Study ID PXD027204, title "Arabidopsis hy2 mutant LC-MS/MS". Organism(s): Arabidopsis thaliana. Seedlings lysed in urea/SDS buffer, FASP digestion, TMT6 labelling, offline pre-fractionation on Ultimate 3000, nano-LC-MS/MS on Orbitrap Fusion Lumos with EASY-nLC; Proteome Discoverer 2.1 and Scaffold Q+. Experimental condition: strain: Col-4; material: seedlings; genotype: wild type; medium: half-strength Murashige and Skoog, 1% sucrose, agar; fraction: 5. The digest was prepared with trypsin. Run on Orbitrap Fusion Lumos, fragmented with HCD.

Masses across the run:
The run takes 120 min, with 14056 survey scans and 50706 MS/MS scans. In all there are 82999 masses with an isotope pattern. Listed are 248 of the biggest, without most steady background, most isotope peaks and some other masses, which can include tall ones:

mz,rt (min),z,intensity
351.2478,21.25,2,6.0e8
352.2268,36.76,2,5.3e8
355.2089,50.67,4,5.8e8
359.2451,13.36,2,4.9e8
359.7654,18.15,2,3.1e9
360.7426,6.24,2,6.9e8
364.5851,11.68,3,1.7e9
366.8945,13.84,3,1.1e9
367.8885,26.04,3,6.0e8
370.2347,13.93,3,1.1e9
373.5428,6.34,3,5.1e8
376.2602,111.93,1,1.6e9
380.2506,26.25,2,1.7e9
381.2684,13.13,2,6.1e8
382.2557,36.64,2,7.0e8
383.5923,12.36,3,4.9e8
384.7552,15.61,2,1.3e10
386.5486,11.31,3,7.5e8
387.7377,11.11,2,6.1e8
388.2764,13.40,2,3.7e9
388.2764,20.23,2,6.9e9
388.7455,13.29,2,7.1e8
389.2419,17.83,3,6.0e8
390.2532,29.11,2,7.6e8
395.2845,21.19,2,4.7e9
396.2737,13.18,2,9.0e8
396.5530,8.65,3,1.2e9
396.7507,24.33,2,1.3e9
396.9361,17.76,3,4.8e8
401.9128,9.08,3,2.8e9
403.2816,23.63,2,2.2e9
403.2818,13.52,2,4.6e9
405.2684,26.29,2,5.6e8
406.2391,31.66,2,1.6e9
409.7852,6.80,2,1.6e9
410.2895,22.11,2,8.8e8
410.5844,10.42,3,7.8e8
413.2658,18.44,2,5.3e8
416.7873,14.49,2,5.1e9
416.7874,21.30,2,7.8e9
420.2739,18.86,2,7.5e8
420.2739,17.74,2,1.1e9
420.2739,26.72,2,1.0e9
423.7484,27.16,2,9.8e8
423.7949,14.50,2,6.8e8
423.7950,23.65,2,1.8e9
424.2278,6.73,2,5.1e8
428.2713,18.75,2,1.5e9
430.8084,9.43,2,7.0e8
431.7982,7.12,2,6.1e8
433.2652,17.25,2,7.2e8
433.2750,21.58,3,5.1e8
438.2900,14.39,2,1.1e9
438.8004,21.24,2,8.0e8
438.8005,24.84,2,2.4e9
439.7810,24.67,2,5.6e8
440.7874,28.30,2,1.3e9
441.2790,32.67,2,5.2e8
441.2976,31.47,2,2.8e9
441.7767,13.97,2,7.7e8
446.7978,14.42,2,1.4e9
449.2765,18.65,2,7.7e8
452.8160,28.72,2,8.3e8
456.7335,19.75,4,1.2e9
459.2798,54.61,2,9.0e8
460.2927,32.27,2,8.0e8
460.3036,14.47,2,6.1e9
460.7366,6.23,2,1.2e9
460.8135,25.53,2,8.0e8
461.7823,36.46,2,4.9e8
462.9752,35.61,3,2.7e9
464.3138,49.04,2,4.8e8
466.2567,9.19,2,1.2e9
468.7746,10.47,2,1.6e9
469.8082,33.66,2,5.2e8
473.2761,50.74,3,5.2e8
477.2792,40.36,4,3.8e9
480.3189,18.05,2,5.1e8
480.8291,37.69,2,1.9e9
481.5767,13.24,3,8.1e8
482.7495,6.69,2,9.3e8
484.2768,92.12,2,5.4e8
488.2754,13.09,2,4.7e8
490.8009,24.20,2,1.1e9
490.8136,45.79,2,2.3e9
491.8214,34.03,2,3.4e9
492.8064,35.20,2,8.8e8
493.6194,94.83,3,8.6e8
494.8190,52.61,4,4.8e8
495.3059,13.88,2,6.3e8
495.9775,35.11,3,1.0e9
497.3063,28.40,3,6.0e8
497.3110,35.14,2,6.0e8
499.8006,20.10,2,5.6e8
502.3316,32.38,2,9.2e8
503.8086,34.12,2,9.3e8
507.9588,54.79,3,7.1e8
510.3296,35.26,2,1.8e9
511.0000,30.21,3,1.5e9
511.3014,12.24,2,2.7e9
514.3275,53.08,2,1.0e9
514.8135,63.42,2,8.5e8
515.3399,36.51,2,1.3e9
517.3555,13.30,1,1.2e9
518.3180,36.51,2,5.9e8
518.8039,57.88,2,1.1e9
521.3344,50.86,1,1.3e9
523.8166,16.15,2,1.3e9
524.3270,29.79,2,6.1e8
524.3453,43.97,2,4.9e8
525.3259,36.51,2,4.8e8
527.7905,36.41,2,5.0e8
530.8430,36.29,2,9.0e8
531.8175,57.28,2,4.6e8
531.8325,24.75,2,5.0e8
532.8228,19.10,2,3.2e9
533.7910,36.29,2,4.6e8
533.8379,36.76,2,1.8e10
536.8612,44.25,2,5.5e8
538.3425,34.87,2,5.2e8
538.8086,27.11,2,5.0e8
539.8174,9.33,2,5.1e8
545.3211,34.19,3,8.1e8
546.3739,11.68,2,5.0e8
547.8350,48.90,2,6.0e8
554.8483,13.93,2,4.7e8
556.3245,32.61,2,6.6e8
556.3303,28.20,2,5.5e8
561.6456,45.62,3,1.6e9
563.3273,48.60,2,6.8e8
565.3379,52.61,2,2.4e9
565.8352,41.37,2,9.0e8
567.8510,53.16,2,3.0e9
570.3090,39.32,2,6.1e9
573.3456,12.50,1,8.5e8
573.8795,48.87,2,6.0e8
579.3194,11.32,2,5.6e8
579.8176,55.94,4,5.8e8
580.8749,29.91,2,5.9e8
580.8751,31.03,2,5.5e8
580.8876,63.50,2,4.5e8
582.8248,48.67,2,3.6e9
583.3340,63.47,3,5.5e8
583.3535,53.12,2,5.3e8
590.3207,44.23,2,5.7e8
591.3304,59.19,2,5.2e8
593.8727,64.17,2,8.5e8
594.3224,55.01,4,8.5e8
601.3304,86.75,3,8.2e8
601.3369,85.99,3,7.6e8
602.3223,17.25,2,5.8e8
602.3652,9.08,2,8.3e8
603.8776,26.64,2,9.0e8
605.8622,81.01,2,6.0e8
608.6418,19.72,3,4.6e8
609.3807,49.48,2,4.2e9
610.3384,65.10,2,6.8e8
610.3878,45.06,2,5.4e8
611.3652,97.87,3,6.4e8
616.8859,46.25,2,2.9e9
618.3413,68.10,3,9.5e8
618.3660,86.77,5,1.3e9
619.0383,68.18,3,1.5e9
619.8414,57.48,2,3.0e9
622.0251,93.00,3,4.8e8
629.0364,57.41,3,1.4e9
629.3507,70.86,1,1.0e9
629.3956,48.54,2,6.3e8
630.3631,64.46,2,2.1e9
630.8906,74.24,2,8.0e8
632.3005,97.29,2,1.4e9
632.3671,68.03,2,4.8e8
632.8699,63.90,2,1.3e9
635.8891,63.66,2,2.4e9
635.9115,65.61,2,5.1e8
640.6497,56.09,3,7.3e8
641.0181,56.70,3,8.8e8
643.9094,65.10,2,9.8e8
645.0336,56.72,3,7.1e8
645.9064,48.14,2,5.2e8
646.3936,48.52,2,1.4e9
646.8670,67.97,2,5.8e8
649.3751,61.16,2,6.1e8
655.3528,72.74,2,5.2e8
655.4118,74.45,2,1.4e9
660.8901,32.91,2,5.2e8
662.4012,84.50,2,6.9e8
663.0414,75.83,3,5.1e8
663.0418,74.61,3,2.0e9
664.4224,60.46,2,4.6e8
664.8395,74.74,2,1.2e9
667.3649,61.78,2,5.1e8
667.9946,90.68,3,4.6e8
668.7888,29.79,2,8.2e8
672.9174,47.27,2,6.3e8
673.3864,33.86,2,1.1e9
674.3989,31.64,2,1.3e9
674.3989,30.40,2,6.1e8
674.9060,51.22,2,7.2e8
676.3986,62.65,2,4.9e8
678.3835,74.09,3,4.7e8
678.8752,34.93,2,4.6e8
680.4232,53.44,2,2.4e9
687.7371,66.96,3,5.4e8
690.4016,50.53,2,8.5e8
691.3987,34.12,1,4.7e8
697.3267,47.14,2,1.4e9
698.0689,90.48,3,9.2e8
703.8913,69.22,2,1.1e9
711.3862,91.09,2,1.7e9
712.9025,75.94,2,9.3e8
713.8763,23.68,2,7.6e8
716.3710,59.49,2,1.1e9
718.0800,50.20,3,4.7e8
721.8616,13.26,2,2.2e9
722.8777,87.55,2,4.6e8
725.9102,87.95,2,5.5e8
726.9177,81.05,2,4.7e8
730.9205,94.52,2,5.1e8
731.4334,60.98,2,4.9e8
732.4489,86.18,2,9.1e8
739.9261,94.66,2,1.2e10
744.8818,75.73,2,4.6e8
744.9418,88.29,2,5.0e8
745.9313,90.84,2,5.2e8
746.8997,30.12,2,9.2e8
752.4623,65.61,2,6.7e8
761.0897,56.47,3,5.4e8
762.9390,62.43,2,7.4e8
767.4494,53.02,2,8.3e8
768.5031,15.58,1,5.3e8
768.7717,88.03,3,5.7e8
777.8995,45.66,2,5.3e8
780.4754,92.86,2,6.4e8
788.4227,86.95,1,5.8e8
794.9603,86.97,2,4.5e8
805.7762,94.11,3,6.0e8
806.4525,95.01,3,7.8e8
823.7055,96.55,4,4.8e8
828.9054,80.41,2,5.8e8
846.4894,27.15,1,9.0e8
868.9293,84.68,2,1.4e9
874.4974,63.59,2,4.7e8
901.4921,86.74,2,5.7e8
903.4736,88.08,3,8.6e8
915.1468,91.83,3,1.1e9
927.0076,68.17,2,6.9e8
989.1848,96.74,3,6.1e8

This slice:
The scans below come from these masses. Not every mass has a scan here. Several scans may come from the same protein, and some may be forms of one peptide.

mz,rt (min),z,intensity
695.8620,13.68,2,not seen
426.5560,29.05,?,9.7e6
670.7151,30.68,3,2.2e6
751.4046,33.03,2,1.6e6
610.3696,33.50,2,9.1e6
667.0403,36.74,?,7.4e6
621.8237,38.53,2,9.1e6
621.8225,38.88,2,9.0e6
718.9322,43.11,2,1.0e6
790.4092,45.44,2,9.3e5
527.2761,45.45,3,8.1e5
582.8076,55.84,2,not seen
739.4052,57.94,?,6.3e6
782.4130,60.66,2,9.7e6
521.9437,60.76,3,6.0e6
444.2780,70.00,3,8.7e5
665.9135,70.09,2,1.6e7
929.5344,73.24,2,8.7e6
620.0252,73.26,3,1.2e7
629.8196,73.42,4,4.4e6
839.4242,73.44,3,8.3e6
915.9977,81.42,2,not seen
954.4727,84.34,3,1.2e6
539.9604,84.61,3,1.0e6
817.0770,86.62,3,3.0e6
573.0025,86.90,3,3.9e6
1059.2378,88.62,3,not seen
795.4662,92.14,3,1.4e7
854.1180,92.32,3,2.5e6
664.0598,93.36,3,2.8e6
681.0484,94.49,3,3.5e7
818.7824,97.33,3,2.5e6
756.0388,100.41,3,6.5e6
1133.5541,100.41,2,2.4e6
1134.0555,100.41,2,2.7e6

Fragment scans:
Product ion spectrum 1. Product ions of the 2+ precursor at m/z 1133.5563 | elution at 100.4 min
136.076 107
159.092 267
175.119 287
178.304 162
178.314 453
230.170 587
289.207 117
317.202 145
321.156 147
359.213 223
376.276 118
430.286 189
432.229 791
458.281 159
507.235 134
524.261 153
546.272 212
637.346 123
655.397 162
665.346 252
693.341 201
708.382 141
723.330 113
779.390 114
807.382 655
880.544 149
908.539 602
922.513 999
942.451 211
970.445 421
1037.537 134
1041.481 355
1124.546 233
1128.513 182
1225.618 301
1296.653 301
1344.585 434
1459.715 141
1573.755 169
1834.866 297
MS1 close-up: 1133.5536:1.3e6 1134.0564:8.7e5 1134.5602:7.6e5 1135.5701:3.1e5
Peak assignments: 175.119 is y1, 524.261 is y3, 637.346 is y4, 708.382 is y5, 922.513 is y7, 1037.537 is y8, 1225.618 is y10, 1296.653 is y11, 1459.715 is y12, 1573.755 is y13, 1834.866 is y16, 317.202 is b1, 432.229 is b2, 546.272 is b4, 693.341 is b5, 807.382 is b6, 970.445 is b7, 1041.481 is b8, 1128.513 is b9, 1344.585 is b11, 321.156 is y2-NH3, 507.235 is y3-NH3, 289.207 is a1, 665.346 is a5, 779.390 is a6, 942.451 is a7, 1124.546 is prec-H2O^2, 136.076 is imm Y, 159.092 is imm W, 230.170 is cleaved tag
Potential peptides:
1) (tmt)-SDGGFNYASTDLTALWYR: very strong
From: Arginine--tRNA ligase, cytoplasmic (At1g66530, Q9C713) (or a close relative)

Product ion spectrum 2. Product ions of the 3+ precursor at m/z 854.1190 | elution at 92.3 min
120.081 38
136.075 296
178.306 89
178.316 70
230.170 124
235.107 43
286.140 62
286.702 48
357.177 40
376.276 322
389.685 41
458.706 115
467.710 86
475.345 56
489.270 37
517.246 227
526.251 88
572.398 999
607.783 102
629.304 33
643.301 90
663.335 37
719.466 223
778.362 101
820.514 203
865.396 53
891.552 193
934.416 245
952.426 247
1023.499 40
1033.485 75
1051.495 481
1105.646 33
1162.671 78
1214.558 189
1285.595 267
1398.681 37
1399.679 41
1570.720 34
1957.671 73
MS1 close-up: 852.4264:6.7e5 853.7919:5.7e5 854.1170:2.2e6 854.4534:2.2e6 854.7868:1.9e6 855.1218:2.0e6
Peak assignments: 376.276 is y1, 475.345 is y2, 572.398 is y3, 286.702 is y3^2, 719.466 is y4, 820.514 is y5, 891.552 is y6, 1105.646 is y8, 1162.671 is y9, 489.270 is b2, 663.335 is b4, 778.362 is b5, 865.396 is b6, 952.426 is b7, 1051.495 is b8, 1214.558 is b9, 1285.595 is b10, 1398.681 is b11, 1570.720 is b13, 934.416 is b7-H2O, 1033.485 is b8-H2O, 1023.499 is a8, 235.107 is internal YA, 286.140 is internal IGD, 357.177 is internal AIGD, 120.081 is imm F, 136.075 is imm Y, 230.170 is cleaved tag, 1399.679 is b11 13C
Potential peptides:
1) (tmt)-MQSSDSSVYAIGDVATFPVK(tmt): very strong
From: Monodehydroascorbate reductase 4, peroxisomal (MDAR4, Q9LK94)

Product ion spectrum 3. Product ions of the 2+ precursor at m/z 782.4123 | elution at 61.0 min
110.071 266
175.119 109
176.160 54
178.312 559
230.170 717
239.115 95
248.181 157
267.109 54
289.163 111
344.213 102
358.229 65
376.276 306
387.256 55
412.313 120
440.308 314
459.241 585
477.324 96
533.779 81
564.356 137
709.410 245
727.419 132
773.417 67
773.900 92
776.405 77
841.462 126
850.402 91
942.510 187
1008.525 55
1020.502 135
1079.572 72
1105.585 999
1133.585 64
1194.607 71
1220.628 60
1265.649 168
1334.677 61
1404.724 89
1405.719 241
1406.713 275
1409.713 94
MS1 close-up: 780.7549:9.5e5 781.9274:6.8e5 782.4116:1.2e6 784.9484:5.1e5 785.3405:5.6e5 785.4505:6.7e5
Peak assignments: 175.119 is y1, 1008.525 is y8, 1105.585 is y9, 344.213 is b1, 459.241 is b2, 850.402 is b5, 1020.502 is b7, 1133.585 is b8, 773.900 is prec-NH3^2, 230.170 is cleaved tag
Potential peptides:
1) (tmt)-NDPMYLGLQQR: very strong
From: NAD-dependent malic enzyme 1, mitochondrial (NAD-ME1, Q9SIU0)

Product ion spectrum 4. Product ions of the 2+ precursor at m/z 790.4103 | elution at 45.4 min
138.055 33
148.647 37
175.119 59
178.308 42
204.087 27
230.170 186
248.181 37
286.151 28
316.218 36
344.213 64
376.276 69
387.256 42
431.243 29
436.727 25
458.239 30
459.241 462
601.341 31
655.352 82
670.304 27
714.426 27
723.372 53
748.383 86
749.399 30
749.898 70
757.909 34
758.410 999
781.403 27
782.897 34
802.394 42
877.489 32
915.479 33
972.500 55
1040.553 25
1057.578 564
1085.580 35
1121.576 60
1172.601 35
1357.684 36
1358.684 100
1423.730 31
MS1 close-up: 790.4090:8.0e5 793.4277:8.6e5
Against scan 3, this peptide measures about 16.00 Da heavier. The peaks in common include scan 3's b1, b2 and y1. Shifted by that mass: scan 3's y9 to 1121.576.
Peak assignments: 175.119 is y1, 601.341 is y5, 714.426 is y6, 877.489 is y7, 1121.576 is y9, 344.213 is b1, 459.241 is b2, 286.151 is y2-NH3, 1057.578 is y9-CH4SO, 1172.601 is y10-CH4SO, 802.394 is b5-CH4SO, 915.479 is b6-CH4SO, 972.500 is b7-CH4SO, 1085.580 is b8-CH4SO, 316.218 is a1, 758.410 is prec-CH4SO^2, 781.403 is prec-H2O^2, 230.170 is cleaved tag
Potential peptides:
1) (tmt)-NDPM(ox)YLGLQQR: very strong
From: NAD-dependent malic enzyme 1, mitochondrial (NAD-ME1, Q9SIU0)

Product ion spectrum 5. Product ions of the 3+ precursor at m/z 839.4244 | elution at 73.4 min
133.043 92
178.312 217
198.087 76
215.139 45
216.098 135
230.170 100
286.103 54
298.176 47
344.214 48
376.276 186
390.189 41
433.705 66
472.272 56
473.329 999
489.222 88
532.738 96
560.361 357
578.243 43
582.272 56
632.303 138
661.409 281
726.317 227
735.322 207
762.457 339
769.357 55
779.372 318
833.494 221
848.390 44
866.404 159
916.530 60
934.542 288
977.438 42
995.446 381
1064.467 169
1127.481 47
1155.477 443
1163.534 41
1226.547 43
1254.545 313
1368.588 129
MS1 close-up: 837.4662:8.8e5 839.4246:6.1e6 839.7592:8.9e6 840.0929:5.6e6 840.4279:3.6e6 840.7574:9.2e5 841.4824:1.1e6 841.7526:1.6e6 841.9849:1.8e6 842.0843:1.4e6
Peak assignments: 376.276 is y1, 473.329 is y2, 560.361 is y3, 661.409 is y4, 762.457 is y5, 833.494 is y6, 934.542 is y7, 344.214 is b1, 472.272 is b2, 632.303 is b3, 779.372 is b4, 866.404 is b5, 995.446 is b6, 1155.477 is b7, 1254.545 is b8, 1368.588 is b9, 916.530 is y7-H2O, 848.390 is b5-H2O, 977.438 is b6-H2O, 1127.481 is a7, 1226.547 is a8, 198.087 is internal NT-H2O, 215.139 is internal TL, 216.098 is internal NT, 133.043 is imm C(cam), 230.170 is cleaved tag
Potential peptides:
1) (tmt)-NQC(cam)FSEC(cam)VNTLTATTSPK(tmt): very strong
From: Probable galactinol--sucrose galactosyltransferase 5 (RFS5, Q9FND9)

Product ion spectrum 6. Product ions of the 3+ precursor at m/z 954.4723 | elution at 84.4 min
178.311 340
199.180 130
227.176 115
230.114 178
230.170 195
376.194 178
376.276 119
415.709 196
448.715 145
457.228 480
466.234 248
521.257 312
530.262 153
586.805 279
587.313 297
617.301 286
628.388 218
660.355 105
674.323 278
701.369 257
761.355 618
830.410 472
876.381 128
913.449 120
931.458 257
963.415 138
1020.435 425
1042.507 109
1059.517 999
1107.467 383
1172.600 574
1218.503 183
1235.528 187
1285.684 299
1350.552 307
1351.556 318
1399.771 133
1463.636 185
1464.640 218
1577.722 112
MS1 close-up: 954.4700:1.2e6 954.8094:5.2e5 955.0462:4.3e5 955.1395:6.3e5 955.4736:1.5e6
Peak assignments: 376.194 is y4, 617.301 is y7, 674.323 is y8, 761.355 is y9, 876.381 is y10, 963.415 is y11, 1020.435 is y12, 1107.467 is y13, 1235.528 is y14, 1350.552 is y15, 1463.636 is y16, 701.369 is b4, 830.410 is b5, 931.458 is b6, 1059.517 is b7, 1172.600 is b8, 1285.684 is b9, 1218.503 is y14-NH3, 913.449 is b6-H2O, 199.180 is internal II-CO, 227.176 is internal II, 230.114 is internal TQ, 230.170 is cleaved tag, 1351.556 is y15 13C, 1464.640 is y16 13C
Potential peptides:
1) (tmt)-DIENETQIIILDQSGSDSGPGSGSGR: very strong
From: Probable galactinol--sucrose galactosyltransferase 5 (RFS5, Q9FND9)

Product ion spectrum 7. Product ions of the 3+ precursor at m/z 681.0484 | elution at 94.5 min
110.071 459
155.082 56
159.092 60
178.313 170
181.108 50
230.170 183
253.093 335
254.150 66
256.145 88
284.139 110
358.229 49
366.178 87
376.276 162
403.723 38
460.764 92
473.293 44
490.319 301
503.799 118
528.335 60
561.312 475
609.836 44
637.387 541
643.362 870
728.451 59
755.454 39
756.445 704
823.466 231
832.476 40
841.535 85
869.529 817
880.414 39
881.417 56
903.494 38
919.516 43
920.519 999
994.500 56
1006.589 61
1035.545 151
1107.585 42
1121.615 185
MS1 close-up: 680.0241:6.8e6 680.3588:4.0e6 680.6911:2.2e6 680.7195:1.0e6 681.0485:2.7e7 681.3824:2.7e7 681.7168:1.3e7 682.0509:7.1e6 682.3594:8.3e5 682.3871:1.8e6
Peak assignments: 376.276 is y1, 490.319 is y2, 637.387 is y3, 823.466 is y4, 920.519 is y5, 460.764 is y5^2, 1035.545 is y6, 358.229 is b1, 528.335 is b3, 643.362 is b4, 756.445 is b5, 869.529 is b6, 1006.589 is b7, 503.799 is b7^2, 1121.615 is b8, 561.312 is b8^2, 609.836 is b9^2, 473.293 is y2-NH3, 403.723 is y4-NH3^2, 903.494 is y5-NH3, 728.451 is a5, 841.535 is a6, 253.093 is internal HD, 256.145 is internal PW-CO, 284.139 is internal PW, 366.178 is internal LHD, 110.071 is imm H, 159.092 is imm W, 230.170 is cleaved tag
Potential peptides:
1) (tmt)-QGLDILHDPWFNK(tmt): very strong
From: NAD-dependent malic enzyme 1, mitochondrial (NAD-ME1, Q9SIU0)

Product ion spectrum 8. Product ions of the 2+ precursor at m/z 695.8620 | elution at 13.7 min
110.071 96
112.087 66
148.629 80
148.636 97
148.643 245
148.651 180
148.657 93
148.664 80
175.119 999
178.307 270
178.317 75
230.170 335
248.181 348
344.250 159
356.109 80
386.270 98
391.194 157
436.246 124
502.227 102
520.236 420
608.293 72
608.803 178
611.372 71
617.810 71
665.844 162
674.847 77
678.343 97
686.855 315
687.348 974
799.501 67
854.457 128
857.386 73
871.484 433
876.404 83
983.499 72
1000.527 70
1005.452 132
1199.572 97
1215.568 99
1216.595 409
Peak assignments: 175.119 is y1, 391.194 is y3, 520.236 is y4, 876.404 is y7, 1005.452 is y8, 386.270 is b1, 871.484 is b5, 436.246 is b5^2, 1000.527 is b6, 1216.595 is b8, 608.803 is b8^2, 502.227 is y4-H2O, 611.372 is b3-NH3, 854.457 is b5-NH3, 983.499 is b6-NH3, 1199.572 is b8-NH3, 686.855 is prec-H2O^2, 687.348 is prec-NH3^2, 112.087 is imm R-NH3, 230.170 is cleaved tag
Potential peptides:
1) (tmt)-REIQDETDR: very strong
From: Phragmoplastin DRP1E (DRP1E, Q9FNX5)

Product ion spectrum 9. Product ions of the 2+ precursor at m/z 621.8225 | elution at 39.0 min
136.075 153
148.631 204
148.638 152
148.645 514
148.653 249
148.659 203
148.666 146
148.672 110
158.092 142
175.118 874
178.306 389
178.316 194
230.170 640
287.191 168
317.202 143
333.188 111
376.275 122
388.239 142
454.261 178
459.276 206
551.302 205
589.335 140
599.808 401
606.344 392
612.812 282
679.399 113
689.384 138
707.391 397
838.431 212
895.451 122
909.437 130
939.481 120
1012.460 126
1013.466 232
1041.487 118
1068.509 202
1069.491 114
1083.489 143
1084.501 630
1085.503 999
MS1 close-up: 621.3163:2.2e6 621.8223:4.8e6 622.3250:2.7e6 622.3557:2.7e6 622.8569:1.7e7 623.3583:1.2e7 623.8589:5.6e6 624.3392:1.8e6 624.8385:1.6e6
Peak assignments: 175.118 is y1, 287.191 is b1, 388.239 is b2, 459.276 is b3, 606.344 is b4, 707.391 is b5, 838.431 is b6, 939.481 is b7, 158.092 is y1-NH3, 689.384 is b5-H2O, 679.399 is a5, 612.812 is prec-H2O^2, 230.170 is cleaved tag
Potential peptides:
1) (tmt)-GTAFTMTER: very strong
From: NAD-dependent malic enzyme 1, mitochondrial (NAD-ME1, Q9SIU0)

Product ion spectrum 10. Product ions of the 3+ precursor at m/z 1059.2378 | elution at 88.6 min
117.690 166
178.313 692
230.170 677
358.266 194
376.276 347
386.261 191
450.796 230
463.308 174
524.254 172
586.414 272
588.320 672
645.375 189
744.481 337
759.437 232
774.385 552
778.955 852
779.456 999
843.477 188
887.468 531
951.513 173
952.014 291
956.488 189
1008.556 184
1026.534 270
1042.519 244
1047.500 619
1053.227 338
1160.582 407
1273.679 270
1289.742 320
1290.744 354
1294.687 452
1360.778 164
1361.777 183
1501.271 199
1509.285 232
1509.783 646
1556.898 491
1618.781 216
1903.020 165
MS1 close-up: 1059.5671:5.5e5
Peak assignments: 376.276 is y1, 463.308 is y2, 744.481 is y5, 450.796 is y6^2, 1289.742 is y9, 645.375 is y9^2, 1360.778 is y10, 1556.898 is y12, 778.955 is y12^2, 843.477 is y13^2, 951.513 is y15^2, 386.261 is b2, 588.320 is b4, 774.385 is b6, 887.468 is b7, 1047.500 is b8, 1160.582 is b9, 1618.781 is b13, 358.266 is a2, 1053.227 is prec-NH3^3, 230.170 is cleaved tag, 779.456 is y12^2 13C, 952.014 is y15^2 13C, 1290.744 is y9 13C, 1361.777 is y10 13C
Potential peptides:
1) (tmt)-GVSDGELC(cam)IISEEPVAPYERPALSK(tmt) with an M+1 precursor: very strong
From: Monodehydroascorbate reductase 4, peroxisomal (MDAR4, Q9LK94)

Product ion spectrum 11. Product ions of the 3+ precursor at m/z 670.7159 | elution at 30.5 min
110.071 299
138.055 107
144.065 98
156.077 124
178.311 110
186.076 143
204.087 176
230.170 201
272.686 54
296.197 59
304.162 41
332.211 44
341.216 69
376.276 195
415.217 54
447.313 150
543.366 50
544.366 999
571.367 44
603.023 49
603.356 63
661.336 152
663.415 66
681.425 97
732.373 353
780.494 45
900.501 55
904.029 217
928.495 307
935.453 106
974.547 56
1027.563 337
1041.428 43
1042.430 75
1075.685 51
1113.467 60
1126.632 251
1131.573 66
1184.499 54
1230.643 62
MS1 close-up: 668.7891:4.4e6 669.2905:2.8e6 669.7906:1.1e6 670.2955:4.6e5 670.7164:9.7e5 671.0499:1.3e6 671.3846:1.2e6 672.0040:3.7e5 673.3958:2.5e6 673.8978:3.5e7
Peak assignments: 376.276 is y1, 447.313 is y2, 544.366 is y3, 272.686 is y3^2, 681.425 is y4, 341.216 is y4^2, 780.494 is y5, 1075.685 is y8, 661.336 is b4, 732.373 is b5, 928.495 is b7, 1027.563 is b8, 1126.632 is b9, 663.415 is y4-H2O, 900.501 is a7, 138.055 is HexNAc fragment oxonium, 144.065 is HexNAc fragment oxonium, 186.076 is HexNAc-H2O oxonium, 204.087 is HexNAc oxonium, 603.023 is Y0^3, 904.029 is Y0^2, 296.197 is internal PVV, 110.071 is imm H, 230.170 is cleaved tag, 603.356 is Y0^3 13C
Potential peptides:
1) (tmt)-SSQEAPVVVHPAK(tmt) and O-linked sugar of composition HexNAc1 (+203.079 Da), position not fixed by the fragments: strong
From: YTH domain-containing family protein (At3g13060, A0A384LL64)

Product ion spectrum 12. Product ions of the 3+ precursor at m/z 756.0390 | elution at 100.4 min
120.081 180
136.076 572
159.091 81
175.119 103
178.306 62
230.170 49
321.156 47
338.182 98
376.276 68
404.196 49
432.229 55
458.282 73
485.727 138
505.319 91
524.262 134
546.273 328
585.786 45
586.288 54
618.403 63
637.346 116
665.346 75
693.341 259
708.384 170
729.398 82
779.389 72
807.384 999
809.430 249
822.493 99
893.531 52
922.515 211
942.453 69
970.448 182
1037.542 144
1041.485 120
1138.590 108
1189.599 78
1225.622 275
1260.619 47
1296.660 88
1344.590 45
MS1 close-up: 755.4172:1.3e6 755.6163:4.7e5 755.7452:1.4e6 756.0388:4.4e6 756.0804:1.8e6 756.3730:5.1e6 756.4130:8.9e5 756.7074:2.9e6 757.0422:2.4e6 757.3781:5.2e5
The same neutral mass as scan 1, at another charge and at about the same time. Shared peaks include that scan's y1, y3, y4, y5, y7, y8, y10 and y11.
Peak assignments: 175.119 is y1, 338.182 is y2, 524.262 is y3, 637.346 is y4, 708.384 is y5, 809.430 is y6, 922.515 is y7, 1037.542 is y8, 1138.590 is y9, 1225.622 is y10, 1296.660 is y11, 432.229 is b2, 546.273 is b4, 693.341 is b5, 807.384 is b6, 970.448 is b7, 1041.485 is b8, 1344.590 is b11, 321.156 is y2-NH3, 665.346 is a5, 779.389 is a6, 942.453 is a7, 120.081 is imm F, 136.076 is imm Y, 159.091 is imm W, 230.170 is cleaved tag
Potential peptides:
1) (tmt)-SDGGFNYASTDLTALWYR: very strong
From: Arginine--tRNA ligase, cytoplasmic (At1g66530, Q9C713) (or a close relative)
Likely also present: (tmt)-EVPSSWDSAALAGFIEK(tmt) (3+), giving 376.276 is y1, 458.282 is b2, 505.319 is y2, 618.403 is y3, 729.398 is b5, 822.493 is y5, 893.531 is y6

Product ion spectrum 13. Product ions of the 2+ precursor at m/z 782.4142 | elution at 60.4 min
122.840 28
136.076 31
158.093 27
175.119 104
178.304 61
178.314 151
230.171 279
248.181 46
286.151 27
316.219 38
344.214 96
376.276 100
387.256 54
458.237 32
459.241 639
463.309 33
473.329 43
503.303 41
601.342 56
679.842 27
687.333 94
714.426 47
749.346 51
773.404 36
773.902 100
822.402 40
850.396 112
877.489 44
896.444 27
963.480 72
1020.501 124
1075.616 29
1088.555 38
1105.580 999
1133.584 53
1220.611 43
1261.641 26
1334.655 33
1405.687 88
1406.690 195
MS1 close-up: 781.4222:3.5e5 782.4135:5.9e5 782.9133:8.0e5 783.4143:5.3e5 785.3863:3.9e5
Same precursor as scan 3. Shared peaks include that scan's b1, b2, b5, b7, b8, y1 and y9.
Peak assignments: 175.119 is y1, 601.342 is y5, 714.426 is y6, 877.489 is y7, 1105.580 is y9, 1220.611 is y10, 344.214 is b1, 459.241 is b2, 687.333 is b4, 850.396 is b5, 963.480 is b6, 1020.501 is b7, 1133.584 is b8, 1261.641 is b9, 158.093 is y1-NH3, 286.151 is y2-NH3, 1088.555 is y9-NH3, 316.219 is a1, 822.402 is a5, 773.404 is prec-H2O^2, 773.902 is prec-NH3^2, 136.076 is imm Y, 230.171 is cleaved tag
Potential peptides:
1) (tmt)-NDPMYLGLQQR: very strong
From: NAD-dependent malic enzyme 1, mitochondrial (NAD-ME1, Q9SIU0)

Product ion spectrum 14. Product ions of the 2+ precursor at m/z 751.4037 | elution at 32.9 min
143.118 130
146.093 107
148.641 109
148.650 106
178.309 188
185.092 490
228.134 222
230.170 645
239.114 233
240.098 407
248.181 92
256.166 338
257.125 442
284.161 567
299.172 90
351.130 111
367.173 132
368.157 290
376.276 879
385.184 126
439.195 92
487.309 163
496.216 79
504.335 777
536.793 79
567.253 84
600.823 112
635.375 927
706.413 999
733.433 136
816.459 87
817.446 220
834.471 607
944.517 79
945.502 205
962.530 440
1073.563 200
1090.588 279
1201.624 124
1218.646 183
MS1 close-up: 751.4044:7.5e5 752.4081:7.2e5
Peak assignments: 376.276 is y1, 504.335 is y2, 635.375 is y3, 706.413 is y4, 834.471 is y5, 962.530 is y6, 1090.588 is y7, 1218.646 is y8, 185.092 is b2, 284.161 is b3, 487.309 is y2-NH3, 817.446 is y5-NH3, 945.502 is y6-NH3, 1073.563 is y7-NH3, 1201.624 is y8-NH3, 256.166 is a3, 228.134 is internal VQ, 257.125 is internal QQ, 299.172 is internal AVQ, 385.184 is internal QQQ, 230.170 is cleaved tag
Potential peptides:
1) (ac)-AAVQQQQAMQK(tmt): very strong
From: hypothetical protein (At1g13690, A0A178WKP3)

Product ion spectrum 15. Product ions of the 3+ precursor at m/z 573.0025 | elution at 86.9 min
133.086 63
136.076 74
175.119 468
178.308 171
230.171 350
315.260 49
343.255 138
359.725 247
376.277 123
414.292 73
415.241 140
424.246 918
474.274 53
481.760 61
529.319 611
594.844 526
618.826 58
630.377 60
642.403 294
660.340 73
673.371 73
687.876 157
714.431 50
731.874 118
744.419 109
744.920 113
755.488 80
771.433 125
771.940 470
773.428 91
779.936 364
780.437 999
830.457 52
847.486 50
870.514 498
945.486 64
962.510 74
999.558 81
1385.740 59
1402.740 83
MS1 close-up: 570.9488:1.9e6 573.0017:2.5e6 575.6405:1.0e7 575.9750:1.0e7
Peak assignments: 175.119 is y1, 359.725 is y4^2, 847.486 is y5, 424.246 is y5^2, 962.510 is y6, 481.760 is y6^2, 594.844 is y8^2, 687.876 is y10^2, 343.255 is b1, 414.292 is b2, 529.319 is b3, 642.403 is b4, 755.488 is b5, 870.514 is b6, 999.558 is b7, 714.431 is b9^2, 771.940 is b10^2, 630.377 is y3-NH3, 830.457 is y5-NH3, 415.241 is y5-H2O^2, 945.486 is y6-NH3, 315.260 is a1, 673.371 is internal DEAK(tmt), 230.171 is cleaved tag
Potential peptides:
1) (tmt)-LADLLDEAK(tmt)DR: very strong
From: Arginine--tRNA ligase, cytoplasmic (At1g66530, Q9C713)

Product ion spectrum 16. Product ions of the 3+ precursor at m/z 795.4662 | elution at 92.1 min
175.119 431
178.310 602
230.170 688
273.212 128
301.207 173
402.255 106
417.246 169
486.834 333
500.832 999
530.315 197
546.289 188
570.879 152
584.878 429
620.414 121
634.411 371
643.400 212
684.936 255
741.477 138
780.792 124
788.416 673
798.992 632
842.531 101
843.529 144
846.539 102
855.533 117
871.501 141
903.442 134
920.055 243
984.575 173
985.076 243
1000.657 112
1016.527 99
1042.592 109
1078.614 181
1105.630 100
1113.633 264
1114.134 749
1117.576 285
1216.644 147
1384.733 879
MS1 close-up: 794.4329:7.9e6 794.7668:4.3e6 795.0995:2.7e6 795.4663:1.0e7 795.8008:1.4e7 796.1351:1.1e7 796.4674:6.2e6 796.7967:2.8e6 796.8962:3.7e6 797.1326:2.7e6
Peak assignments: 175.119 is y1, 417.246 is y3, 546.289 is y4, 788.416 is y6, 903.442 is y7, 1016.527 is y8, 1117.576 is y9, 1216.644 is y10, 1384.733 is y12, 871.501 is y13^2, 1042.592 is y16^2, 301.207 is b1, 402.255 is b2, 530.315 is b3, 643.400 is b4, 1000.657 is b5, 500.832 is b5^2, 584.878 is b7^2, 634.411 is b8^2, 684.936 is b9^2, 741.477 is b10^2, 798.992 is b11^2, 855.533 is b12^2, 920.055 is b13^2, 984.575 is b14^2, 1105.630 is b16^2, 273.212 is a1, 230.170 is cleaved tag, 985.076 is b14^2 13C
Potential peptides:
1) (tmt)-ATQLK(tmt)PAVTIDLEELER: very strong
From: Monodehydroascorbate reductase 4, peroxisomal (MDAR4, Q9LK94)

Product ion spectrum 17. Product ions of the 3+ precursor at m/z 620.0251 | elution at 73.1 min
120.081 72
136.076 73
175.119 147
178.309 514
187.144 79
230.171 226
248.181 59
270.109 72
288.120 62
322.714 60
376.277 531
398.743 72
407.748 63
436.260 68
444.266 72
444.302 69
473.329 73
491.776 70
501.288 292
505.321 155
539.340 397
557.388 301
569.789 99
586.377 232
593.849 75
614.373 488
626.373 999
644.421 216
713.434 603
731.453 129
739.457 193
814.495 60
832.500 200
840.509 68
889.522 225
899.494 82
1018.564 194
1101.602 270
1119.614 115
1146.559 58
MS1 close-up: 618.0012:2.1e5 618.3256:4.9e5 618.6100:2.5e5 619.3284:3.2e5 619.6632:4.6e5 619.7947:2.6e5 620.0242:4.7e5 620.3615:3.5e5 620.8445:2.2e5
Peak assignments: 376.277 is y1, 539.340 is y2, 626.373 is y3, 739.457 is y4, 840.509 is y5, 444.302 is b2, 557.388 is b3, 644.421 is b4, 731.453 is b5, 832.500 is b6, 889.522 is b7, 1018.564 is b8, 1119.614 is b9, 814.495 is b6-H2O, 1101.602 is b9-H2O, 270.109 is internal TGE-H2O, 288.120 is internal TGE, 136.076 is imm Y, 230.171 is cleaved tag
Potential peptides:
1) (tmt)-TLLSSTGETISYK(tmt): very strong
From: Monodehydroascorbate reductase 4, peroxisomal (MDAR4, Q9LK94)

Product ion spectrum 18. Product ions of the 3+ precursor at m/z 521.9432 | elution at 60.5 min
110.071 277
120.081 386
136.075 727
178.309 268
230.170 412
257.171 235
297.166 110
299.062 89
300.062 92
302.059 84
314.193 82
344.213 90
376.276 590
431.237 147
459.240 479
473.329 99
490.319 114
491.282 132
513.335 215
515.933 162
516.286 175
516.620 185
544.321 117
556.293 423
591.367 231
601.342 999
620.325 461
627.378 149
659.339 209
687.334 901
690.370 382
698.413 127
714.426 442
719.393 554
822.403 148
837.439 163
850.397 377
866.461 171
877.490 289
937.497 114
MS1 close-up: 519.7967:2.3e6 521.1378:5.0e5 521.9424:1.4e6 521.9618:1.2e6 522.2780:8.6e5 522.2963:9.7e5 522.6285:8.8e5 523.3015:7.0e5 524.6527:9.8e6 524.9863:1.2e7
The same neutral mass as scan 3, in a different charge state and at about the same time. Recurring here: that scan's b1, b2 and b5.
Peak assignments: 431.237 is y3, 544.321 is y4, 601.342 is y5, 714.426 is y6, 877.490 is y7, 344.213 is b1, 459.240 is b2, 556.293 is b3, 687.334 is b4, 850.397 is b5, 659.339 is a4, 822.403 is a5, 136.075 is imm Y, 230.170 is cleaved tag
Potential peptides:
1) (tmt)-NDPMYLGLQQR: very strong
From: NAD-dependent malic enzyme 1, mitochondrial (NAD-ME1, Q9SIU0)
Likely also present: (tmt)-NFEVFANHK(tmt) (3+), giving 376.276 is y1, 491.282 is b2, 513.335 is y2, 620.325 is b3, 627.378 is y3, 698.413 is y4, 719.393 is b4, 866.461 is b5, 937.497 is b6

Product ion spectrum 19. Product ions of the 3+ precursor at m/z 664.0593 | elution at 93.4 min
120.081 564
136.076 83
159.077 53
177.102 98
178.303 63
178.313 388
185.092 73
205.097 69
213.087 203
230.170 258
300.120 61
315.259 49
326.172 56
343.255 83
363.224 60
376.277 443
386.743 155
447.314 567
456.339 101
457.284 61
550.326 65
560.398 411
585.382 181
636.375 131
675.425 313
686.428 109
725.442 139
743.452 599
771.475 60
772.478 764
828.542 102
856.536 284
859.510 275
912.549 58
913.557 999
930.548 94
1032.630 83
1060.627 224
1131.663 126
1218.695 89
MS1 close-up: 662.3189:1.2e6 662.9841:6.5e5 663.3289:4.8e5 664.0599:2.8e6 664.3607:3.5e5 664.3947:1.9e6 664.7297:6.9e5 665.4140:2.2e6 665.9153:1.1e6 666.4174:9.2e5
Peak assignments: 376.277 is y1, 447.314 is y2, 560.398 is y3, 675.425 is y4, 772.478 is y5, 386.743 is y5^2, 859.510 is y6, 930.548 is y7, 343.255 is b1, 456.339 is b2, 585.382 is b3, 686.428 is b4, 743.452 is b5, 856.536 is b6, 913.557 is b7, 1060.627 is b8, 1131.663 is b9, 1218.695 is b10, 725.442 is b5-H2O, 315.259 is a1, 828.542 is a6, 1032.630 is a8, 159.077 is internal TG, 177.102 is internal GF-CO, 185.092 is internal SP, 205.097 is internal GF, 213.087 is internal PD, 300.120 is internal SPD, 326.172 is internal PDL, 120.081 is imm F, 230.170 is cleaved tag
Potential peptides:
1) (tmt)-IIETGIGFASPDLAK(tmt): very strong
From: Probable galactinol--sucrose galactosyltransferase 5 (RFS5, Q9FND9)

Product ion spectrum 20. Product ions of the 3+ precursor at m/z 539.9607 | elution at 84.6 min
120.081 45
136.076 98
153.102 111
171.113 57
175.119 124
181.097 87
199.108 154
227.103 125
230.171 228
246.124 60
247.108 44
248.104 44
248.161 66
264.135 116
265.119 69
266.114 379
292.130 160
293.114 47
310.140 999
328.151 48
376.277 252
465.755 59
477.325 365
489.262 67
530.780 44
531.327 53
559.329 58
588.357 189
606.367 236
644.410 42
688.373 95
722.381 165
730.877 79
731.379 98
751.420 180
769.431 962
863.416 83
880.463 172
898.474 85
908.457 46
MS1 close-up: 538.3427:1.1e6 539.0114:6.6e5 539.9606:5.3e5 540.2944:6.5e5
Peak assignments: 175.119 is y1, 465.755 is y7^2, 559.329 is b3, 688.373 is b4, 722.381 is b10^2, 230.171 is cleaved tag
Potential peptides:
1) (tmt)-SIEELERELDR: strong
From: Phragmoplastin DRP1E (DRP1E, Q9FNX5)

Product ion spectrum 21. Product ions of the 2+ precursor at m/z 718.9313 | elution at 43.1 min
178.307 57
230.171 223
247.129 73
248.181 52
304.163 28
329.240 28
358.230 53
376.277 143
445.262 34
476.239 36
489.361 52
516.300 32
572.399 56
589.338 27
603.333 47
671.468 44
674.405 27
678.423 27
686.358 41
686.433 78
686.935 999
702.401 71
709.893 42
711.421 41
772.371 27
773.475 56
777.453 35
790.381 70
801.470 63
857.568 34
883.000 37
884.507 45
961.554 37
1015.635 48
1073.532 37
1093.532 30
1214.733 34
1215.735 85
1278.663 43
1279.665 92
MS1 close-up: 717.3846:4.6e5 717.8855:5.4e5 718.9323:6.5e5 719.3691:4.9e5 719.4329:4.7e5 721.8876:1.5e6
Peak assignments: 376.277 is y1, 489.361 is y2, 358.230 is b1, 445.262 is b2, 516.300 is b3, 603.333 is b4, 702.401 is b5, 801.470 is b6, 572.399 is y3-CH4SO, 671.468 is y4-CH4SO, 857.568 is y6-CH4SO, 1015.635 is y8-CH4SO, 884.507 is b7-CH4SO, 674.405 is a5, 773.475 is a6, 686.935 is prec-CH4SO^2, 230.171 is cleaved tag
Potential peptides:
1) (tmt)-QSASVVM(ox)IK(tmt): very strong
From: Monodehydroascorbate reductase 4, peroxisomal (MDAR4, Q9LK94)

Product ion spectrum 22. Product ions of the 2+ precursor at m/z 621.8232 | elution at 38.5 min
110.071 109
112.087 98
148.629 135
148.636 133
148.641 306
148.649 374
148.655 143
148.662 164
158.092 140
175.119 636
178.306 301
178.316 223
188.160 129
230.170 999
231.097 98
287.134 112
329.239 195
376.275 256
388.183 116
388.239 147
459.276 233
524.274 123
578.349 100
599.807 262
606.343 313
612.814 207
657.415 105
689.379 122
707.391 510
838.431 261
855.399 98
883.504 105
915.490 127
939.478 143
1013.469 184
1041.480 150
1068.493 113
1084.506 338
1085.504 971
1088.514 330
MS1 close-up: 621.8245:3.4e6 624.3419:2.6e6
The same precursor as scan 9. Shared peaks include that scan's b2, b3, b4, b5, b6, b7 and y1.
Peak assignments: 175.119 is y1, 855.399 is y7, 388.239 is b2, 459.276 is b3, 606.343 is b4, 707.391 is b5, 838.431 is b6, 939.478 is b7, 158.092 is y1-NH3, 287.134 is y2-NH3, 388.183 is y3-NH3, 689.379 is b5-H2O, 578.349 is a4, 612.814 is prec-H2O^2, 112.087 is imm R-NH3, 230.170 is cleaved tag
Potential peptides:
1) (tmt)-GTAFTMTER: very strong
From: NAD-dependent malic enzyme 1, mitochondrial (NAD-ME1, Q9SIU0)

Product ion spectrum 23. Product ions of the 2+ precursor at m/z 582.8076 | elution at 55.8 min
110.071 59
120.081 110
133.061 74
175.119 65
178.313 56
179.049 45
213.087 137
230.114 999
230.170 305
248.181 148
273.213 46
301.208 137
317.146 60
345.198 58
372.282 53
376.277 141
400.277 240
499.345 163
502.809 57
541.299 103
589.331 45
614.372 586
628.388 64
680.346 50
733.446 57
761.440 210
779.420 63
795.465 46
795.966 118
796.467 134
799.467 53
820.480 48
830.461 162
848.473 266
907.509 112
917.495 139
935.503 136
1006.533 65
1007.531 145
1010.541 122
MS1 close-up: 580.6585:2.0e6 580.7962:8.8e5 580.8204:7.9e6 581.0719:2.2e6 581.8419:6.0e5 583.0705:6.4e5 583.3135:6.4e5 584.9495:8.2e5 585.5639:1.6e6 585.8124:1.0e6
Peak assignments: 133.061 is y1, 230.114 is y2, 317.146 is y3, 301.208 is b1, 400.277 is b2, 499.345 is b3, 614.372 is b4, 761.440 is b5, 848.473 is b6, 935.503 is b7, 213.087 is y2-NH3, 830.461 is b6-H2O, 917.495 is b7-H2O, 273.213 is a1, 372.282 is a2, 733.446 is a5, 820.480 is a6, 907.509 is a7, 120.081 is imm F, 230.170 is cleaved tag
Potential peptides:
1) (tmt)-AVVDFSSPN: very strong
From: Arginine--tRNA ligase, cytoplasmic (At1g66530, Q9C713) (or a close relative)

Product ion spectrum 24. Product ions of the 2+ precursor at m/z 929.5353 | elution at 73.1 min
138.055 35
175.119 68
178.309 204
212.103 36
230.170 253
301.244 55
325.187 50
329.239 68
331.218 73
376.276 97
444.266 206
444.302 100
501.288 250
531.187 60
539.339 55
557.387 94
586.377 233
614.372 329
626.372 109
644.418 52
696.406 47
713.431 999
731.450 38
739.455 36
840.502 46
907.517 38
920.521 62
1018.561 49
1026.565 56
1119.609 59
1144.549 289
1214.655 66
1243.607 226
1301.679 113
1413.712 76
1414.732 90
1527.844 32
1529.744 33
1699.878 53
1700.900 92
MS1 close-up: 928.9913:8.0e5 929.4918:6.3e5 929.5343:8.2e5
Same neutral mass as scan 17, at another charge and at about the same time. The peaks in common include that scan's b5, b8, b9, y1, y2, y3, y4 and y5.
Peak assignments: 376.276 is y1, 539.339 is y2, 626.372 is y3, 739.455 is y4, 840.502 is y5, 1026.565 is y7, 1214.655 is y9, 1301.679 is y10, 1527.844 is y12, 331.218 is b1, 444.302 is b2, 557.387 is b3, 644.418 is b4, 731.450 is b5, 1018.561 is b8, 1119.609 is b9, 920.521 is prec-H2O^2, 230.170 is cleaved tag
Potential peptides:
1) (tmt)-TLLSSTGETISYK(tmt): very strong
From: Monodehydroascorbate reductase 4, peroxisomal (MDAR4, Q9LK94)

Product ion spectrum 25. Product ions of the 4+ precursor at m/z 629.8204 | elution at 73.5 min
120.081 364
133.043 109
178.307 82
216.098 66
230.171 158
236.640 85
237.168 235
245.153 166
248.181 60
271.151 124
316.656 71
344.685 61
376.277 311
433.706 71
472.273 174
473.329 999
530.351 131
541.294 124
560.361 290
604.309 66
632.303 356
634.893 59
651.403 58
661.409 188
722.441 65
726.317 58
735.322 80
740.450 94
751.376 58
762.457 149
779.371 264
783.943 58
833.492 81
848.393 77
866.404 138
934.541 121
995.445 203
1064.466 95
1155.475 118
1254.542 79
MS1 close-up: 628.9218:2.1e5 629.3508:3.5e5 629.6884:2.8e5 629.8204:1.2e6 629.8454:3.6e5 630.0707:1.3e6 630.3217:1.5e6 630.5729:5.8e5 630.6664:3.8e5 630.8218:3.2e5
The same neutral mass as scan 5, at another charge and at about the same time. Shared peaks include scan 5's b8, y1, y2, y3, y4, y5, y6 and y7.
Peak assignments: 376.277 is y1, 473.329 is y2, 237.168 is y2^2, 560.361 is y3, 661.409 is y4, 762.457 is y5, 833.492 is y6, 934.541 is y7, 472.273 is b2, 632.303 is b3, 779.371 is b4, 866.404 is b5, 995.445 is b6, 1155.475 is b7, 1254.542 is b8, 848.393 is b5-H2O, 604.309 is a3, 751.376 is a4, 216.098 is internal NT, 120.081 is imm F, 133.043 is imm C(cam), 230.171 is cleaved tag
Potential peptides:
1) (tmt)-NQC(cam)FSEC(cam)VNTLTATTSPK(tmt): very strong
From: Probable galactinol--sucrose galactosyltransferase 5 (RFS5, Q9FND9)

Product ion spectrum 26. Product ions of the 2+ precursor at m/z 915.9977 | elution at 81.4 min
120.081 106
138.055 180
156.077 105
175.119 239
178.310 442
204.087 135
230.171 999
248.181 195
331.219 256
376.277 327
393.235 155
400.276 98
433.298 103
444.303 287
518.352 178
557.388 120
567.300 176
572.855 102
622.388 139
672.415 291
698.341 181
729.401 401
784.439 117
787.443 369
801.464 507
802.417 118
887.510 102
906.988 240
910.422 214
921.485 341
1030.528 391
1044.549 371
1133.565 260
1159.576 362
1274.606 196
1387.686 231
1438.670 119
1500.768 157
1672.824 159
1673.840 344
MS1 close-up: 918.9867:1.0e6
Peak assignments: 175.119 is y1, 801.464 is y7, 1044.549 is y9, 1159.576 is y10, 1274.606 is y11, 1387.686 is y12, 1500.768 is y13, 331.219 is b1, 444.303 is b2, 557.388 is b3, 672.415 is b4, 787.443 is b5, 1030.528 is b7, 784.439 is y7-NH3, 906.988 is prec-H2O^2, 120.081 is imm F, 230.171 is cleaved tag
Potential peptides:
1) (tmt)-TLIDDENPPVSFVR: very strong
From: non-specific serine/threonine protein kinase (AT9943_LOCUS13169, A0A7G2EWH7)

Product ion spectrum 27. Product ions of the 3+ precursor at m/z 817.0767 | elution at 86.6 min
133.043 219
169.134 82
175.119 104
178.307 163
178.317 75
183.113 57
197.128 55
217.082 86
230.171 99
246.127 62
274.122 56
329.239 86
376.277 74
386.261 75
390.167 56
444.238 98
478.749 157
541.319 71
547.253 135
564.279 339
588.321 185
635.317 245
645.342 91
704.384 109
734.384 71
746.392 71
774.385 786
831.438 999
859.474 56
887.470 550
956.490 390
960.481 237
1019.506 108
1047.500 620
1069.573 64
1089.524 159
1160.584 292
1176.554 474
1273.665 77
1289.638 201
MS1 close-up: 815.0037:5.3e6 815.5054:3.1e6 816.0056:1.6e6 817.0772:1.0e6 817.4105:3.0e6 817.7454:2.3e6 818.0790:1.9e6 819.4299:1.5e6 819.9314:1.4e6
Peak assignments: 175.119 is y1, 564.279 is y4, 635.317 is y5, 734.384 is y6, 831.438 is y7, 960.481 is y8, 1089.524 is y9, 1176.554 is y10, 1289.638 is y11, 386.261 is b2, 588.321 is b4, 645.342 is b5, 774.385 is b6, 887.470 is b7, 1047.500 is b8, 1160.584 is b9, 1273.665 is b10, 547.253 is y4-NH3, 746.392 is a6, 859.474 is a7, 1019.506 is a8, 169.134 is internal PV-CO, 197.128 is internal PV, 217.082 is internal SE, 246.127 is internal LC(cam)-CO, 274.122 is internal LC(cam), 390.167 is internal PYE, 133.043 is imm C(cam), 230.171 is cleaved tag
Potential peptides:
1) (tmt)-GVSDGELC(cam)IISEEPVAPYER: very strong
From: Monodehydroascorbate reductase 4, peroxisomal (MDAR4, Q9LK94)

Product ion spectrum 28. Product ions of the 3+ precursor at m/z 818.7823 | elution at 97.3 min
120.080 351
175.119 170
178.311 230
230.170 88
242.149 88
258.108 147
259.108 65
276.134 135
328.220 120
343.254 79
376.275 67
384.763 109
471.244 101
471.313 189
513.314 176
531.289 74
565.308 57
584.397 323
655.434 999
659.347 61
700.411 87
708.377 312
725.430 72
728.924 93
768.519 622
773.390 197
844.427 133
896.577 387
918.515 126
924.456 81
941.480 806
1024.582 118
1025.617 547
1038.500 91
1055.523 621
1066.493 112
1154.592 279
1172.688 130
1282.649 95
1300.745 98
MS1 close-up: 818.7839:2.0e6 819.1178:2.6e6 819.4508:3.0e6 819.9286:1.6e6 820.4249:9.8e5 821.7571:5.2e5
Peak assignments: 175.119 is y1, 531.289 is y4, 659.347 is y5, 773.390 is y6, 844.427 is y7, 941.480 is y8, 471.244 is y8^2, 1055.523 is y9, 1154.592 is y10, 1282.649 is y11, 343.254 is b1, 471.313 is b2, 584.397 is b3, 655.434 is b4, 768.519 is b5, 896.577 is b6, 1025.617 is b7, 1172.688 is b8, 1300.745 is b9, 924.456 is y8-NH3, 1038.500 is y9-NH3, 242.149 is internal QL, 258.108 is internal QE, 276.134 is internal FQ, 120.080 is imm F, 230.170 is cleaved tag
Potential peptides:
1) (tmt)-LQLALQEFQVNPANQNLER: very strong
From: Septin and tuftelin-interacting protein 1 homolog 1 (STIPL1, Q9SHG6)

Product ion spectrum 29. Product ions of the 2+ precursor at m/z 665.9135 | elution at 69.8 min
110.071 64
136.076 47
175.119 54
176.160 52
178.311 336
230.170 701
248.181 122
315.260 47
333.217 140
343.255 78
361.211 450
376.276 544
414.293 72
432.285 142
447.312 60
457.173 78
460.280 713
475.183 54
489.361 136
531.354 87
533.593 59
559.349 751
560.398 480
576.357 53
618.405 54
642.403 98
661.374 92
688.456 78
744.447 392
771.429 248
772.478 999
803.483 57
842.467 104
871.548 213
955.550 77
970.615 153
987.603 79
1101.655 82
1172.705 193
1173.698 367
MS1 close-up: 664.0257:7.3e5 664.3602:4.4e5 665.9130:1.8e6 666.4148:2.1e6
Peak assignments: 376.276 is y1, 489.361 is y2, 560.398 is y3, 772.478 is y5, 871.548 is y6, 970.615 is y7, 361.211 is b1, 460.280 is b2, 559.349 is b3, 771.429 is b5, 842.467 is b6, 955.550 is b7, 333.217 is a1, 432.285 is a2, 531.354 is a3, 230.170 is cleaved tag
Potential peptides:
1) (tmt)-MVVPDALK(tmt): very strong
From: Large ribosomal subunit protein uL13z (RPL13AA, Q9SFU1)
Likely also present: (tmt)-LAIDQALK(tmt) (2+), giving 414.293 is b2, 642.403 is b4, 688.456 is y4, 803.483 is y5, 987.603 is y7

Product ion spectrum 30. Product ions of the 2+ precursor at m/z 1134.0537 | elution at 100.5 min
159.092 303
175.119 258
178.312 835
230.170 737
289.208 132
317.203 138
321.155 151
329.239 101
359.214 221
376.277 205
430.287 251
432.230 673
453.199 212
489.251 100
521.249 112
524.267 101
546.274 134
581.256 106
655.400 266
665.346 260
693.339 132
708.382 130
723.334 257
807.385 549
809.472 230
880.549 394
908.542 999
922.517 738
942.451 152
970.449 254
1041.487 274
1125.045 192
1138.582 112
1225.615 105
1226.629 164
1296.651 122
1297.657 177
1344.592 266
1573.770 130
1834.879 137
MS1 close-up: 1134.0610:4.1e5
Peak assignments: 175.119 is y1, 524.267 is y3, 708.382 is y5, 922.517 is y7, 1138.582 is y9, 1225.615 is y10, 1296.651 is y11, 1573.770 is y13, 1834.879 is y16, 317.203 is b1, 432.230 is b2, 489.251 is b3, 546.274 is b4, 693.339 is b5, 807.385 is b6, 970.449 is b7, 1041.487 is b8, 1344.592 is b11, 321.155 is y2-NH3, 289.208 is a1, 665.346 is a5, 942.451 is a7, 1125.045 is prec-NH3^2, 159.092 is imm W, 230.170 is cleaved tag, 1297.657 is y11 13C
Potential peptides:
1) (tmt)-SDGGFNYASTDLTALWYR with an M+1 precursor: very strong
From: Arginine--tRNA ligase, cytoplasmic (At1g66530, Q9C713) (or a close relative)

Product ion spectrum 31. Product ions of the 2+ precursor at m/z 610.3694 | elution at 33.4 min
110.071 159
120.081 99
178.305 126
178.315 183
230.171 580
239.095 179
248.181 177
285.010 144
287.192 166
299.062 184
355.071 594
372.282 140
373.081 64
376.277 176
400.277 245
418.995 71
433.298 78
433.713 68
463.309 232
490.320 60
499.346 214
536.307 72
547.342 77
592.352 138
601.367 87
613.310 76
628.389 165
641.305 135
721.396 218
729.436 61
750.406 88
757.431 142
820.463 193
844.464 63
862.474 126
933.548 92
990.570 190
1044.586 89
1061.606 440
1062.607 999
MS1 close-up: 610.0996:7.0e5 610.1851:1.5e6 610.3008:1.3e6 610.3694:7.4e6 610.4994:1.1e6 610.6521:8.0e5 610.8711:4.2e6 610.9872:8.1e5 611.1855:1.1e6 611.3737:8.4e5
Peak assignments: 376.277 is y1, 463.309 is y2, 592.352 is y3, 721.396 is y4, 820.463 is y5, 933.548 is y6, 287.192 is b1, 400.277 is b2, 499.346 is b3, 628.389 is b4, 757.431 is b5, 844.464 is b6, 372.282 is a2, 729.436 is a5, 601.367 is prec-H2O^2, 230.171 is cleaved tag
Potential peptides:
1) (tmt)-GLVEESK(tmt): very strong
From: Arginine--tRNA ligase, cytoplasmic (At1g66530, Q9C713)

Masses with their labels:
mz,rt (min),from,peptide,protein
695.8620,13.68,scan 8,(tmt)-REIQDETDR,DRP1E
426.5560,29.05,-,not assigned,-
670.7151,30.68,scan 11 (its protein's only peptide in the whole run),(tmt)-SSQEAPVVVHPAK(tmt) with O-linked sugar of composition HexNAc1 (+203.079 Da); the site is not settled,YTH domain-containing family protein (A0A384LL64) (rests on one peptide)
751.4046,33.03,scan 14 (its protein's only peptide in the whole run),(ac)-AAVQQQQAMQK(tmt),hypothetical protein (A0A178WKP3) (rests on one peptide)
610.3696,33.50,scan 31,(tmt)-GLVEESK(tmt),At1g66530
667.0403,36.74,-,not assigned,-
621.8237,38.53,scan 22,(tmt)-GTAFTMTER,NAD-ME1
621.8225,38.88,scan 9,(tmt)-GTAFTMTER,NAD-ME1
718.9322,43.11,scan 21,(tmt)-QSASVVM(ox)IK(tmt),MDAR4
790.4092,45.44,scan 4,(tmt)-NDPM(ox)YLGLQQR,NAD-ME1
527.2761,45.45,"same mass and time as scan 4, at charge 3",(tmt)-NDPM(ox)YLGLQQR,NAD-ME1
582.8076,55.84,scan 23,(tmt)-AVVDFSSPN,At1g66530 (or a close relative)
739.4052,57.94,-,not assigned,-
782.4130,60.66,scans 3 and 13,(tmt)-NDPMYLGLQQR,NAD-ME1
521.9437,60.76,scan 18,(tmt)-NDPMYLGLQQR,NAD-ME1
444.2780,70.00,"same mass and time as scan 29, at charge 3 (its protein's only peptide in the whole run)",(tmt)-MVVPDALK(tmt),RPL13AA (rests on one peptide)
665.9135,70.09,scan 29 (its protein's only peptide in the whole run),(tmt)-MVVPDALK(tmt),RPL13AA (rests on one peptide)
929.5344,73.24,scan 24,(tmt)-TLLSSTGETISYK(tmt),MDAR4
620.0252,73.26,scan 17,(tmt)-TLLSSTGETISYK(tmt),MDAR4
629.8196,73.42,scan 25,(tmt)-NQC(cam)FSEC(cam)VNTLTATTSPK(tmt),RFS5
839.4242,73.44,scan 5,(tmt)-NQC(cam)FSEC(cam)VNTLTATTSPK(tmt),RFS5
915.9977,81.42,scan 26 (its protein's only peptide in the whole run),(tmt)-TLIDDENPPVSFVR,non-specific serine/threonine protein kinase (A0A7G2EWH7) (rests on one peptide)
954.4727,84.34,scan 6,(tmt)-DIENETQIIILDQSGSDSGPGSGSGR,RFS5
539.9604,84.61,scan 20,(tmt)-SIEELERELDR,DRP1E
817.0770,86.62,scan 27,(tmt)-GVSDGELC(cam)IISEEPVAPYER,MDAR4
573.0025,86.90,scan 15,(tmt)-LADLLDEAK(tmt)DR,At1g66530
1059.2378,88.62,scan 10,(tmt)-GVSDGELC(cam)IISEEPVAPYERPALSK(tmt) with an M+1 precursor,MDAR4
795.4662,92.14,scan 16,(tmt)-ATQLK(tmt)PAVTIDLEELER,MDAR4
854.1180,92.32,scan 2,(tmt)-MQSSDSSVYAIGDVATFPVK(tmt),MDAR4
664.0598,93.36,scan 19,(tmt)-IIETGIGFASPDLAK(tmt),RFS5
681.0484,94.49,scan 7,(tmt)-QGLDILHDPWFNK(tmt),NAD-ME1
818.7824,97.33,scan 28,(tmt)-LQLALQEFQVNPANQNLER,STIPL1
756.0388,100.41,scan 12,(tmt)-SDGGFNYASTDLTALWYR,At1g66530 (or a close relative)
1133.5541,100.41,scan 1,(tmt)-SDGGFNYASTDLTALWYR,At1g66530 (or a close relative)
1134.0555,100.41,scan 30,(tmt)-SDGGFNYASTDLTALWYR with an M+1 precursor,At1g66530 (or a close relative)

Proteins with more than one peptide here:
- Scans 1, 12, 15, 23, 30 and 31: 4 peptides of Arginine--tRNA ligase, cytoplasmic (At1g66530, Q9C713). These scans cover residues 131-139, 291-297, 316-333 and 403-413 of its 590 residues. 2 of the peptides could also come from a close relative.
- Scans 2, 10, 16, 17, 21, 24 and 27: 6 peptides of Monodehydroascorbate reductase 4, peroxisomal (MDAR4, Q9LK94). These scans cover residues 27-51, 103-115, 284-303, 403-419 and 448-456 of its 488 residues.
- Scans 3, 4, 7, 9, 13, 18 and 22: 3 peptides of NAD-dependent malic enzyme 1, mitochondrial (NAD-ME1, Q9SIU0). These scans cover residues 45-66 and 245-255 of its 623 residues.
- Scans 5, 6, 19 and 25: 3 peptides of Probable galactinol--sucrose galactosyltransferase 5 (RFS5, Q9FND9). These scans cover residues 113-138, 378-392 and 620-637 of its 783 residues.
- Scans 8 and 20: 2 peptides of Phragmoplastin DRP1E (DRP1E, Q9FNX5). These scans cover residues 111-119 and 315-325 of its 624 residues.